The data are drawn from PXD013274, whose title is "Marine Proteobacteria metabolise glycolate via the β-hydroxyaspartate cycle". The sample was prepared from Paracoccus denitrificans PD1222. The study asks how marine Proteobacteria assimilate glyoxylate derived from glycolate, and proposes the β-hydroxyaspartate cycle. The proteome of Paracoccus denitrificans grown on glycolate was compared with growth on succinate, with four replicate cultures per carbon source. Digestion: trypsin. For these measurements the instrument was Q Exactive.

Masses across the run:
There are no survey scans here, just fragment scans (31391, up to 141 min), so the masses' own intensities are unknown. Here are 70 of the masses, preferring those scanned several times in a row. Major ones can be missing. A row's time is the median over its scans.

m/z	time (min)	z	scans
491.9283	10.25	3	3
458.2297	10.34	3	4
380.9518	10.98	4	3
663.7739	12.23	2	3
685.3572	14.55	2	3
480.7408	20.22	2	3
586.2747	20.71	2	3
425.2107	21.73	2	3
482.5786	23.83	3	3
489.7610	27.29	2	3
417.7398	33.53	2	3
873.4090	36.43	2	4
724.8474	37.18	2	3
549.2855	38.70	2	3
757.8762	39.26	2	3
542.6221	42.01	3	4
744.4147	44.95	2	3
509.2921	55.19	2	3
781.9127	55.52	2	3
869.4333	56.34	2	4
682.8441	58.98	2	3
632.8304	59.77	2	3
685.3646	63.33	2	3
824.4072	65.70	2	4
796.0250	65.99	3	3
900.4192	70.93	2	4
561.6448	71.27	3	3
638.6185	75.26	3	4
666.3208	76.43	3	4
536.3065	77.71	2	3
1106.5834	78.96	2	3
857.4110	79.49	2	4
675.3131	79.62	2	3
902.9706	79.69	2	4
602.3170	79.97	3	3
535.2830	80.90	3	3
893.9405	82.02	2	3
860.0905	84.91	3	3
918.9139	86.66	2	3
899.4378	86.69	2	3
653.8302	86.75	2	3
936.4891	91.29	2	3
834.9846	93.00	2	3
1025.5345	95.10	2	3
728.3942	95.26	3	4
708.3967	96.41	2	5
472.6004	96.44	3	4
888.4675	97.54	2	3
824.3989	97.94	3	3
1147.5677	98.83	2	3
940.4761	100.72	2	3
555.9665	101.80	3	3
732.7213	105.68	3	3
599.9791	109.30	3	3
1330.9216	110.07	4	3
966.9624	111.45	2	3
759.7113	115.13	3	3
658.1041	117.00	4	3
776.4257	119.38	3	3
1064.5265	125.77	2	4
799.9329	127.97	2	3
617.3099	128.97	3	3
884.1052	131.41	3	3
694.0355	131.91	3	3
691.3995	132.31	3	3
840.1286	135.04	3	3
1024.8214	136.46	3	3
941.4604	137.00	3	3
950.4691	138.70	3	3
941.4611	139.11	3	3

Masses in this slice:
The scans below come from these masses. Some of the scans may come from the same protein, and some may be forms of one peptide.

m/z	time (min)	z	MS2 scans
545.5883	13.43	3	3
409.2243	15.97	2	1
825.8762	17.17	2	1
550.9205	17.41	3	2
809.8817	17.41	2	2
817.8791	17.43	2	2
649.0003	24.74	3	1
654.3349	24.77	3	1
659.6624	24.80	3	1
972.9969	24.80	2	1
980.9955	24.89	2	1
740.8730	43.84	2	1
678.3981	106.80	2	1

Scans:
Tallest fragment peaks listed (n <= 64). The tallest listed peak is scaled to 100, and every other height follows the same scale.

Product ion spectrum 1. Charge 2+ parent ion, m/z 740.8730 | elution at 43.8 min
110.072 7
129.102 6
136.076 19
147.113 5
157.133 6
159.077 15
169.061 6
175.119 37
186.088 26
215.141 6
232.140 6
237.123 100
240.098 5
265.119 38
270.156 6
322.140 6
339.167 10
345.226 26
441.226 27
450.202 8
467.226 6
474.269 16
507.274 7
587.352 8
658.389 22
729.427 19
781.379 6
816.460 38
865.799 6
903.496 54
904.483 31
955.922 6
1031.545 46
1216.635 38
Fragment ions: 175.119 [y1], 345.226 [y3], 474.269 [y4], 587.352 [y5], 658.389 [y6], 729.427 [y7], 816.460 [y8], 903.496 [y9], 1031.545 [y10], 1216.635 [y12], 265.119 [b2], 322.140 [b3], 450.202 [b4], 507.274 [y10-H2O++], 237.123 [a2], 159.077 [internal SA], 186.088 [internal GQ], 136.076 [immonium Y]
ID: TYGQQSSAALEGLR 99%
Protein: L-fuculose 1-phosphate aldolase (Pden_4596, A1BAW5)

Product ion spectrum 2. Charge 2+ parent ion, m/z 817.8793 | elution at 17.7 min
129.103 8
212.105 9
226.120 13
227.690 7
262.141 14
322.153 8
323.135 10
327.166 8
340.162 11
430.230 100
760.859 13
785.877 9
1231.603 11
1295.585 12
Fragment ions: 262.141 [y2], 430.230 [y4], 1295.585 [y11], 760.859 [y13++], 212.105 [b2], 340.162 [b3], 129.103 [y1-H2O], 1231.603 [y11-CH4SO], 322.153 [b3-H2O], 323.135 [b3-NH3], 785.877 [parent-CH4SO++], 226.120 [internal PQ], 327.166 [internal PQT]
ID: NPQTQEM(ox)MTKPADK 45% / NPQTQEMM(ox)TKPADK 45%
Protein: Histone family protein DNA-binding protein (Pden_0405, A1AZ25)

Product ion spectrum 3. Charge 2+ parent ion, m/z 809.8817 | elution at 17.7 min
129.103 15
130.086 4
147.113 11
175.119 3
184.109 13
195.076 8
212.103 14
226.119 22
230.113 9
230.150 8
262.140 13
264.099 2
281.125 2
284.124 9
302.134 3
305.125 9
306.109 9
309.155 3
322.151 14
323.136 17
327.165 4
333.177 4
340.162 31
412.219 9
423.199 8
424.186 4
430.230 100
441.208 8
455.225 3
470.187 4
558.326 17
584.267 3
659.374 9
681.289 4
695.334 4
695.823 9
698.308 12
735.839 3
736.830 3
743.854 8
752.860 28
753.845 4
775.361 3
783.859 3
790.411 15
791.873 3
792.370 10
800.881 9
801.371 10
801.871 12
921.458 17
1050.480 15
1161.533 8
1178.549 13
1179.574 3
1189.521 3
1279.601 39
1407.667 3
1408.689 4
Fragment ions: 147.113 [y1], 262.140 [y2], 333.177 [y3], 430.230 [y4], 558.326 [y5], 659.374 [y6], 790.411 [y7], 921.458 [y8], 1050.480 [y9], 1178.549 [y10], 1279.601 [y11], 1407.667 [y12], 752.860 [y13++], 212.103 [b2], 340.162 [b3], 441.208 [b4], 698.308 [b6], 1189.521 [b10], 736.830 [b13++], 129.103 [y1-H2O], 130.086 [y1-NH3], 412.219 [y4-H2O], 1161.533 [y10-NH3], 695.334 [y12-H2O++], 695.823 [y12-NH3++], 743.854 [y13-H2O++], 195.076 [b2-NH3], 322.151 [b3-H2O], 323.136 [b3-NH3], 423.199 [b4-H2O], 424.186 [b4-NH3], 681.289 [b6-NH3], 184.109 [a2], 800.881 [parent-H2O++], 801.371 [parent-NH3++], 226.119 [internal PQ], 230.113 [internal QT], 230.150 [internal TK], 284.124 [internal PAD], 309.155 [internal PQT-H2O], 327.165 [internal PQT], 455.225 [internal PQTQ], 584.267 [internal PQTQE], 801.871 [parent-NH3++ iso1]
ID: NPQTQEMMTKPADK 99%
Protein: Histone family protein DNA-binding protein (Pden_0405, A1AZ25)

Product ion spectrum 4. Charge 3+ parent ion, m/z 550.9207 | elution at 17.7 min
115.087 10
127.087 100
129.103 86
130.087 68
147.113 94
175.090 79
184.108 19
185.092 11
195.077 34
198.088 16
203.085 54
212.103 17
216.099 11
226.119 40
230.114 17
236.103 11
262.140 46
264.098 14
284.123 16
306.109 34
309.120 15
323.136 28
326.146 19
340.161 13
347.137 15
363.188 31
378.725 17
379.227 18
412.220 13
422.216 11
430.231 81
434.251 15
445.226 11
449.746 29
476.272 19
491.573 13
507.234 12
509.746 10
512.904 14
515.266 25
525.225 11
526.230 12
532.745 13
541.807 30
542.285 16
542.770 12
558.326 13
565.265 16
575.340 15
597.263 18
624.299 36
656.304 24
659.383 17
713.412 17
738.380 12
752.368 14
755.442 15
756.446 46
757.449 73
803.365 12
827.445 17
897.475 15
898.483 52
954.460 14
Relative to scan 3, the neutral mass is about 31.99 Da heavier. Shared peaks include scan 3's b2, b3, y1, y2, y4 and y5.
Fragment ions: 147.113 [y1], 262.140 [y2], 430.231 [y4], 558.326 [y5], 656.304 [y11++], 512.904 [y13+++], 212.103 [b2], 340.161 [b3], 129.103 [y1-H2O], 130.087 [y1-NH3], 412.220 [y4-H2O], 532.745 [y9-H2O++], 597.263 [y10-NH3++], 624.299 [y11-CH4SO++], 195.077 [b2-NH3], 323.136 [b3-NH3], 184.108 [a2], 284.123 [internal PAD]
ID: NPQTQEM(ox)M(ox)TKPADK 99%
Protein: Histone family protein DNA-binding protein (Pden_0405, A1AZ25)
Likely interfering peptide: AMANHVLTDK (2+), giving 203.085 [b2], 363.188 [y3], 476.272 [y4], 525.225 [b5], 575.340 [y5], 897.475 [y8]

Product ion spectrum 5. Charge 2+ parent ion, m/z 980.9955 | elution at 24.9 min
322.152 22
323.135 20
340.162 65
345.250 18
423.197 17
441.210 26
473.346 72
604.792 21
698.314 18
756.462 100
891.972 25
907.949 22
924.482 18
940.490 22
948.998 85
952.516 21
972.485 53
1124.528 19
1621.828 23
Compared with scan 3, this peptide measures about 342.23 Da heavier. Shared peaks include scan 3's b3, b4 and b6. Moved by the same mass, divided by the ion's charge: scan 3's b13++ to 907.949 (b16++ here), y11 to 1621.828 (y14 here).
Fragment ions: 345.250 [y3], 473.346 [y4], 756.462 [y7], 1621.828 [y14], 340.162 [b3], 441.210 [b4], 698.314 [b6], 907.949 [b16++], 322.152 [b3-H2O], 323.135 [b3-NH3], 423.197 [b4-H2O], 948.998 [parent-CH4SO++], 972.485 [parent-NH3++]
ID: NPQTQEMM(ox)TKPADKVVK 55% / NPQTQEM(ox)MTKPADKVVK 30%
Protein: Histone family protein DNA-binding protein (Pden_0405, A1AZ25)

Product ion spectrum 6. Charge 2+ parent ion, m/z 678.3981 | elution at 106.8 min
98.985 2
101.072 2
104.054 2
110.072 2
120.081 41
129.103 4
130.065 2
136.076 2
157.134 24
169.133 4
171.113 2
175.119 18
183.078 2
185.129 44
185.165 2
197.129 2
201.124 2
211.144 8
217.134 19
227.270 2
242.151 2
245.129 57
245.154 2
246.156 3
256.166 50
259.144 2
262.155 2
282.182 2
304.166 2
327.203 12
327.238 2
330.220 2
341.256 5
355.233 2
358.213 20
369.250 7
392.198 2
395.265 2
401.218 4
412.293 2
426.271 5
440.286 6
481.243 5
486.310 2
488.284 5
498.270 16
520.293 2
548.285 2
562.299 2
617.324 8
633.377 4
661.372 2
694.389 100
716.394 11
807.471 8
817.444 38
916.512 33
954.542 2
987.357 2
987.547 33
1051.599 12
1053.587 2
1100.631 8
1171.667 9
Fragment ions: 175.119 [y1], 246.156 [y2], 488.284 [y4], 617.324 [y5], 716.394 [y6], 817.444 [y7], 916.512 [y8], 987.547 [y9], 1100.631 [y10], 1171.667 [y11], 185.129 [b2], 256.166 [b3], 369.250 [b4], 440.286 [b5], 157.134 [a2], 341.256 [a4], 412.293 [a5], 171.113 [internal AV], 201.124 [internal VT], 355.233 [internal ALAV]
ID: ALALAVTVEELAR 99%
Protein: L-fuculose 1-phosphate aldolase (Pden_4596, A1BAW5)
Likely interfering peptide: VGFPFIPVPPER (2+), giving 304.166 [b3], 401.218 [b4], 498.270 [y4], 548.285 [b5], 661.372 [b6], 694.389 [y6], 807.471 [y7], 954.542 [b9], 1051.599 [b10]

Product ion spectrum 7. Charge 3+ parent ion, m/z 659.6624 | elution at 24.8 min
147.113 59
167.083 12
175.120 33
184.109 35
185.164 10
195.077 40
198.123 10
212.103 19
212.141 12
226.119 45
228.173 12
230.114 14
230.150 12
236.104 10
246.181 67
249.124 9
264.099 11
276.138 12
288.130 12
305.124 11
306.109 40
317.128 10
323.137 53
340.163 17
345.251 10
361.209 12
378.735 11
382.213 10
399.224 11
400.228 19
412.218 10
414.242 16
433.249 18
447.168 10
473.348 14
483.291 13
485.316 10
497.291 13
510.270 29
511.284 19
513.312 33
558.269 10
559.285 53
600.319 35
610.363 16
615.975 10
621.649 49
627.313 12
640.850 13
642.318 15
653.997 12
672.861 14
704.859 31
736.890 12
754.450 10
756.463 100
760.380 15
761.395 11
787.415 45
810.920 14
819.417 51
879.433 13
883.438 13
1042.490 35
Against scan 4, the neutral mass is about 326.23 Da heavier. The peaks in common include scan 4's b2, b3 and y1. Shifted by that mass, divided by the ion's charge: that scan's y4 to 756.463 (y7 here), y11++ to 819.417 (y14++ here), y13+++ to 621.649 (y16+++ here).
Fragment ions: 147.113 [y1], 246.181 [y2], 345.251 [y3], 473.348 [y4], 756.463 [y7], 378.735 [y7++], 704.859 [y12++], 819.417 [y14++], 883.438 [y15++], 621.649 [y16+++], 212.103 [b2], 340.163 [b3], 228.173 [y2-H2O], 672.861 [y12-CH4SO++], 760.380 [y13-NH3++], 787.415 [y14-CH4SO++], 195.077 [b2-NH3], 323.137 [b3-NH3], 184.109 [a2], 653.997 [parent-NH3+++], 412.218 [internal KPAD]
ID: NPQTQEM(ox)M(ox)TKPADKVVK 99%
Protein: Histone family protein DNA-binding protein (Pden_0405, A1AZ25)

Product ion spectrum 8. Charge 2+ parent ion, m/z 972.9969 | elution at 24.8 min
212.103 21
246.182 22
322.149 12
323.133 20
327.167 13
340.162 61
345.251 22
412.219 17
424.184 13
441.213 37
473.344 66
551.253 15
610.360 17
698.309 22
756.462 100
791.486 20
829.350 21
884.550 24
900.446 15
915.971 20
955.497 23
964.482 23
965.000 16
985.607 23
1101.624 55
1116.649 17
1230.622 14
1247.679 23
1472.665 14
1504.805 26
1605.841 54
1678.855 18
Against scan 7, this peptide measures about 31.99 Da lighter. Recurring here: scan 7's b2, b3, y2, y3, y4 and y7.
Fragment ions: 246.182 [y2], 345.251 [y3], 473.344 [y4], 756.462 [y7], 884.550 [y8], 985.607 [y9], 1116.649 [y10], 1247.679 [y11], 1504.805 [y13], 1605.841 [y14], 915.971 [y16++], 212.103 [b2], 340.162 [b3], 441.213 [b4], 698.309 [b6], 829.350 [b7], 1472.665 [b13], 322.149 [b3-H2O], 323.133 [b3-NH3], 424.184 [b4-NH3], 551.253 [b5-H2O], 964.482 [parent-NH3++], 327.167 [internal PQT], 412.219 [internal KPAD], 610.360 [internal PADKVV]
ID: NPQTQEMMTKPADKVVK 99%
Protein: Histone family protein DNA-binding protein (Pden_0405, A1AZ25)

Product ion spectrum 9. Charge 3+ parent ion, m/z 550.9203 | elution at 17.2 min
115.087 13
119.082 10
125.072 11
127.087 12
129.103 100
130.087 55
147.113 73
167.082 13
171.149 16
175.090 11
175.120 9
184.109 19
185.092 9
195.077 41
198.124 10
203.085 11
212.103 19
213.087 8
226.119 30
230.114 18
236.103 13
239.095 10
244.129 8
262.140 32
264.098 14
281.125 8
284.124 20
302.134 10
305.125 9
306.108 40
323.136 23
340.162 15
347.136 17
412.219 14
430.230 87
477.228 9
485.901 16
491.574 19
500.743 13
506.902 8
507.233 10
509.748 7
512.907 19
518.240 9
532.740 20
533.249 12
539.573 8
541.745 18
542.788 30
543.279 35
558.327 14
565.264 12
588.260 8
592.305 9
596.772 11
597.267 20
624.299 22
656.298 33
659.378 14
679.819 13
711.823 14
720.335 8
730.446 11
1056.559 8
Same precursor as scan 4. The peaks in common include that scan's b2, b3, y1, y2, y4, y5, y11++ and y13+++.
Fragment ions: 147.113 [y1], 262.140 [y2], 430.230 [y4], 558.327 [y5], 659.378 [y6], 477.228 [y8++], 541.745 [y9++], 656.298 [y11++], 720.335 [y12++], 512.907 [y13+++], 212.103 [b2], 340.162 [b3], 129.103 [y1-H2O], 130.087 [y1-NH3], 244.129 [y2-H2O], 412.219 [y4-H2O], 509.748 [y9-CH4SO++], 532.740 [y9-H2O++], 596.772 [y10-H2O++], 597.267 [y10-NH3++], 624.299 [y11-CH4SO++], 711.823 [y12-NH3++], 195.077 [b2-NH3], 323.136 [b3-NH3], 184.109 [a2], 198.124 [internal PQ-CO], 226.119 [internal PQ], 230.114 [internal QT], 284.124 [internal PAD]
ID: NPQTQEM(ox)M(ox)TKPADK 99%
Protein: Histone family protein DNA-binding protein (Pden_0405, A1AZ25)

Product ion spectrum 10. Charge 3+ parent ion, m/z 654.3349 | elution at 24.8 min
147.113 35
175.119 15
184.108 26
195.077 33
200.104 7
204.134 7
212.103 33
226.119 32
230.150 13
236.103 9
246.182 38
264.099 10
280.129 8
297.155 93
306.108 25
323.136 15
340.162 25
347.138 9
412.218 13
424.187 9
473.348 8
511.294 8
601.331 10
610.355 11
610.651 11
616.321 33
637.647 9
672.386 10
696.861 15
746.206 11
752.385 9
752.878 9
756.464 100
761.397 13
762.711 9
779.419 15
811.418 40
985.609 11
Compared with scan 7, this peptide measures about 15.98 Da lighter. Recurring here: that scan's b2, b3, y1, y2, y4 and y7. Moved by the same mass, divided by the ion's charge: scan 7's y12++ to 696.861, y14++ to 811.418, y16+++ to 616.321.
Fragment ions: 147.113 [y1], 246.182 [y2], 473.348 [y4], 756.464 [y7], 985.609 [y9], 696.861 [y12++], 811.418 [y14++], 616.321 [y16+++], 212.103 [b2], 340.162 [b3], 752.385 [y13-NH3++], 779.419 [y14-CH4SO++], 195.077 [b2-NH3], 323.136 [b3-NH3], 424.187 [b4-NH3], 184.108 [a2], 226.119 [internal PQ], 230.150 [internal TK], 412.218 [internal KPAD], 610.355 [internal PADKVV]
ID: NPQTQEM(ox)MTKPADKVVK 50% / NPQTQEMM(ox)TKPADKVVK 50%
Protein: Histone family protein DNA-binding protein (Pden_0405, A1AZ25)

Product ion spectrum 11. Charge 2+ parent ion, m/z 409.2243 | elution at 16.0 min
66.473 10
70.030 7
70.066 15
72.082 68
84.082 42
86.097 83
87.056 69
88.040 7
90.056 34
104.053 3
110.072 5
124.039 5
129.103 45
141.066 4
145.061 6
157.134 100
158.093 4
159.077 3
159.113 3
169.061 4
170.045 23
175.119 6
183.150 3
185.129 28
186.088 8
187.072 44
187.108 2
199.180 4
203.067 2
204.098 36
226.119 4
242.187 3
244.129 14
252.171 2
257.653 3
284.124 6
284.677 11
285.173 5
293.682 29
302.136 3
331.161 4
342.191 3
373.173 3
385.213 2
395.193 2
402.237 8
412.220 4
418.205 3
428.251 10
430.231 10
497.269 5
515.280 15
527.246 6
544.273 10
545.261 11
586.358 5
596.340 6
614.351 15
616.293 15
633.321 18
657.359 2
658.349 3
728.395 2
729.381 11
Fragment ions: 90.056 [y1], 204.098 [y2], 633.321 [y6], 185.129 [b2], 428.251 [b4], 515.280 [b5], 614.351 [b6], 728.395 [b7], 186.088 [y2-H2O], 187.072 [y2-NH3], 373.173 [y4-NH3], 616.293 [y6-NH3], 729.381 [y7-NH3], 497.269 [b5-H2O], 596.340 [b6-H2O], 157.134 [a2], 586.358 [a6], 159.113 [internal SV-CO], 187.108 [internal SV], 203.067 [internal DS], 242.187 [internal LK], 244.129 [internal KD], 284.124 [internal DSV-H2O], 302.136 [internal DSV], 331.161 [internal KDS], 430.231 [internal KDSV], 72.082 [immonium V], 84.082 [immonium K-NH3], 86.097 [immonium L/I], 87.056 [immonium N], 88.040 [immonium D]
ID: ALKDSVNA 99%
Protein: Histone family protein DNA-binding protein (Pden_0405, A1AZ25)

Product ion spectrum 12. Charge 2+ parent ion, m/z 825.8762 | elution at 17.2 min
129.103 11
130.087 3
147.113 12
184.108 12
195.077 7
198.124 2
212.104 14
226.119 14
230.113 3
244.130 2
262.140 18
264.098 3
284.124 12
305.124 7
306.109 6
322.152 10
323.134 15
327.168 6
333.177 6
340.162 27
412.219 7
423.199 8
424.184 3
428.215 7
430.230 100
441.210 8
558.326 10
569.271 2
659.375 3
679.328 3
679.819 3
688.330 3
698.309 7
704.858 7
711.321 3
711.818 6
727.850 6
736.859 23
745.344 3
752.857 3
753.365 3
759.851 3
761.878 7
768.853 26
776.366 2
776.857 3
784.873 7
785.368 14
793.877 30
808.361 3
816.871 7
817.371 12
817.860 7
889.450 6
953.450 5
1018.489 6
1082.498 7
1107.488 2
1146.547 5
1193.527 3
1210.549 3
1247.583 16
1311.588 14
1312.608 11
Same neutral mass as scan 9, in a different charge state and at about the same time. The peaks in common include that scan's b2, b3, y1, y2, y4, y5 and y6.
Fragment ions: 147.113 [y1], 262.140 [y2], 333.177 [y3], 430.230 [y4], 558.326 [y5], 659.375 [y6], 953.450 [y8], 1082.498 [y9], 1210.549 [y10], 1311.588 [y11], 768.853 [y13++], 212.104 [b2], 340.162 [b3], 441.210 [b4], 569.271 [b5], 698.309 [b6], 129.103 [y1-H2O], 130.087 [y1-NH3], 244.130 [y2-H2O], 412.219 [y4-H2O], 889.450 [y8-CH4SO], 1018.489 [y9-CH4SO], 1146.547 [y10-CH4SO], 1193.527 [y10-NH3], 711.321 [y12-H2O++], 711.818 [y12-NH3++], 736.859 [y13-CH4SO++], 759.851 [y13-H2O++], 195.077 [b2-NH3], 322.152 [b3-H2O], 323.134 [b3-NH3], 423.199 [b4-H2O], 424.184 [b4-NH3], 184.108 [a2], 793.877 [parent-CH4SO++], 816.871 [parent-H2O++], 817.371 [parent-NH3++], 198.124 [internal PQ-CO], 226.119 [internal PQ], 230.113 [internal QT], 284.124 [internal PAD], 327.168 [internal PQT]
ID: NPQTQEM(ox)M(ox)TKPADK 99%
Protein: Histone family protein DNA-binding protein (Pden_0405, A1AZ25)

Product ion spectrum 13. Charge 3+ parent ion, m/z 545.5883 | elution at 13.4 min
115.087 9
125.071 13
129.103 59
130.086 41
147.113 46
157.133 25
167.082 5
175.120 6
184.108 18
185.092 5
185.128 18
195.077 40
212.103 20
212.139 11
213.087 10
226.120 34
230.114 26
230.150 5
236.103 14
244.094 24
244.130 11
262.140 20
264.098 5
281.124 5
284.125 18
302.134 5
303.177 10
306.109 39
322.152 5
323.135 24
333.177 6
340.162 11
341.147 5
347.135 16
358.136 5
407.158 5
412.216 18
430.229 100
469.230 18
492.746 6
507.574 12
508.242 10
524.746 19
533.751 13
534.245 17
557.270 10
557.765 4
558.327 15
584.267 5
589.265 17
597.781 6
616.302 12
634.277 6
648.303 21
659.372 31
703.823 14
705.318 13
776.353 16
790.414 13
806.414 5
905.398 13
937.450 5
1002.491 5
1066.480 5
Relative to scan 12, the neutral mass is about 15.99 Da lighter. Shared peaks include scan 12's b2, b3, y1, y2, y3, y4, y5 and y6. Moved by the same mass: scan 12's y8 to 937.450.
Fragment ions: 147.113 [y1], 262.140 [y2], 333.177 [y3], 430.229 [y4], 558.327 [y5], 659.372 [y6], 790.414 [y7], 937.450 [y8], 469.230 [y8++], 533.751 [y9++], 597.781 [y10++], 648.303 [y11++], 507.574 [y13+++], 212.103 [b2], 340.162 [b3], 129.103 [y1-H2O], 130.086 [y1-NH3], 244.130 [y2-H2O], 412.216 [y4-H2O], 1002.491 [y9-CH4SO], 524.746 [y9-H2O++], 589.265 [y10-NH3++], 616.302 [y11-CH4SO++], 703.823 [y12-NH3++], 195.077 [b2-NH3], 322.152 [b3-H2O], 323.135 [b3-NH3], 184.108 [a2], 212.139 [internal TK-H2O], 226.120 [internal PQ], 230.114 [internal QT], 230.150 [internal TK], 284.125 [internal PAD], 584.267 [internal PQTQE]
ID: NPQTQEM(ox)MTKPADK 80% / NPQTQEMM(ox)TKPADK 20%
Protein: Histone family protein DNA-binding protein (Pden_0405, A1AZ25)

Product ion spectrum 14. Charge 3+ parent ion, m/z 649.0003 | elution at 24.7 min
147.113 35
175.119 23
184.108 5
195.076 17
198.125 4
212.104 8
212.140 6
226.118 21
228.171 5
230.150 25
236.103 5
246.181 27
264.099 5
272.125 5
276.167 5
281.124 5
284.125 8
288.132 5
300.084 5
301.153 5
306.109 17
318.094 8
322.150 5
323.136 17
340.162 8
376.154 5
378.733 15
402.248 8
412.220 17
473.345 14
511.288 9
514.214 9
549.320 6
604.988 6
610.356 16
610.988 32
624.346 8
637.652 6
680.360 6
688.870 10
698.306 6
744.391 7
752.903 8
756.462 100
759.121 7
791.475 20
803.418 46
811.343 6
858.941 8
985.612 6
The same neutral mass as scan 8, in a different charge state and at about the same time. Shared peaks include scan 8's b2, b3, b6, y2, y4, y7 and y9.
Fragment ions: 147.113 [y1], 246.181 [y2], 473.345 [y4], 756.462 [y7], 378.733 [y7++], 985.612 [y9], 624.346 [y11++], 688.870 [y12++], 752.903 [y13++], 803.418 [y14++], 610.988 [y16+++], 212.104 [b2], 340.162 [b3], 698.306 [b6], 228.171 [y2-H2O], 680.360 [y12-NH3++], 744.391 [y13-NH3++], 858.941 [y15-NH3++], 195.076 [b2-NH3], 322.150 [b3-H2O], 323.136 [b3-NH3], 811.343 [b7-H2O], 184.108 [a2], 198.125 [internal PQ-CO], 212.140 [internal TK-H2O], 226.118 [internal PQ], 230.150 [internal TK], 284.125 [internal PAD], 412.220 [internal KPAD], 511.288 [internal PADKV], 610.356 [internal PADKVV]
ID: NPQTQEMMTKPADKVVK 99%
Protein: Histone family protein DNA-binding protein (Pden_0405, A1AZ25)

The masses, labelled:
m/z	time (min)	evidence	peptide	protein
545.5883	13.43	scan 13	NPQTQEM(ox)MTKPADK (site uncertain)	Histone family protein DNA-binding protein (A1AZ25)
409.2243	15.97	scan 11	ALKDSVNA	Histone family protein DNA-binding protein (A1AZ25)
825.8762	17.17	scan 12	NPQTQEM(ox)M(ox)TKPADK	Histone family protein DNA-binding protein (A1AZ25)
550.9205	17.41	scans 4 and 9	NPQTQEM(ox)M(ox)TKPADK	Histone family protein DNA-binding protein (A1AZ25)
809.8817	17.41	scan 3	NPQTQEMMTKPADK	Histone family protein DNA-binding protein (A1AZ25)
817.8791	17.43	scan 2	NPQTQEM(ox)MTKPADK (site uncertain)	Histone family protein DNA-binding protein (A1AZ25)
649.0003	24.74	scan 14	NPQTQEMMTKPADKVVK	Histone family protein DNA-binding protein (A1AZ25)
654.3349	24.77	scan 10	NPQTQEM(ox)MTKPADKVVK (site uncertain)	Histone family protein DNA-binding protein (A1AZ25)
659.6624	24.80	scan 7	NPQTQEM(ox)M(ox)TKPADKVVK	Histone family protein DNA-binding protein (A1AZ25)
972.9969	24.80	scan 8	NPQTQEMMTKPADKVVK	Histone family protein DNA-binding protein (A1AZ25)
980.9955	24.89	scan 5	NPQTQEMM(ox)TKPADKVVK (site uncertain)	Histone family protein DNA-binding protein (A1AZ25)
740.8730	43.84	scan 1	TYGQQSSAALEGLR	L-fuculose 1-phosphate aldolase (A1BAW5)
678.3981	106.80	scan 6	ALALAVTVEELAR	L-fuculose 1-phosphate aldolase (A1BAW5)

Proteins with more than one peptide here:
- Scans 1 and 6: 2 peptides of L-fuculose 1-phosphate aldolase (Pden_4596, A1BAW5). These scans cover residues 169-181 and 209-222 of its 225 residues.
- Scans 2, 3, 4, 5, 7, 8, 9, 10, 11, 12, 13 and 14: 3 peptides of Histone family protein DNA-binding protein (Pden_0405, A1AZ25). These scans cover residues 70-86 and 92-99 of its 99 residues.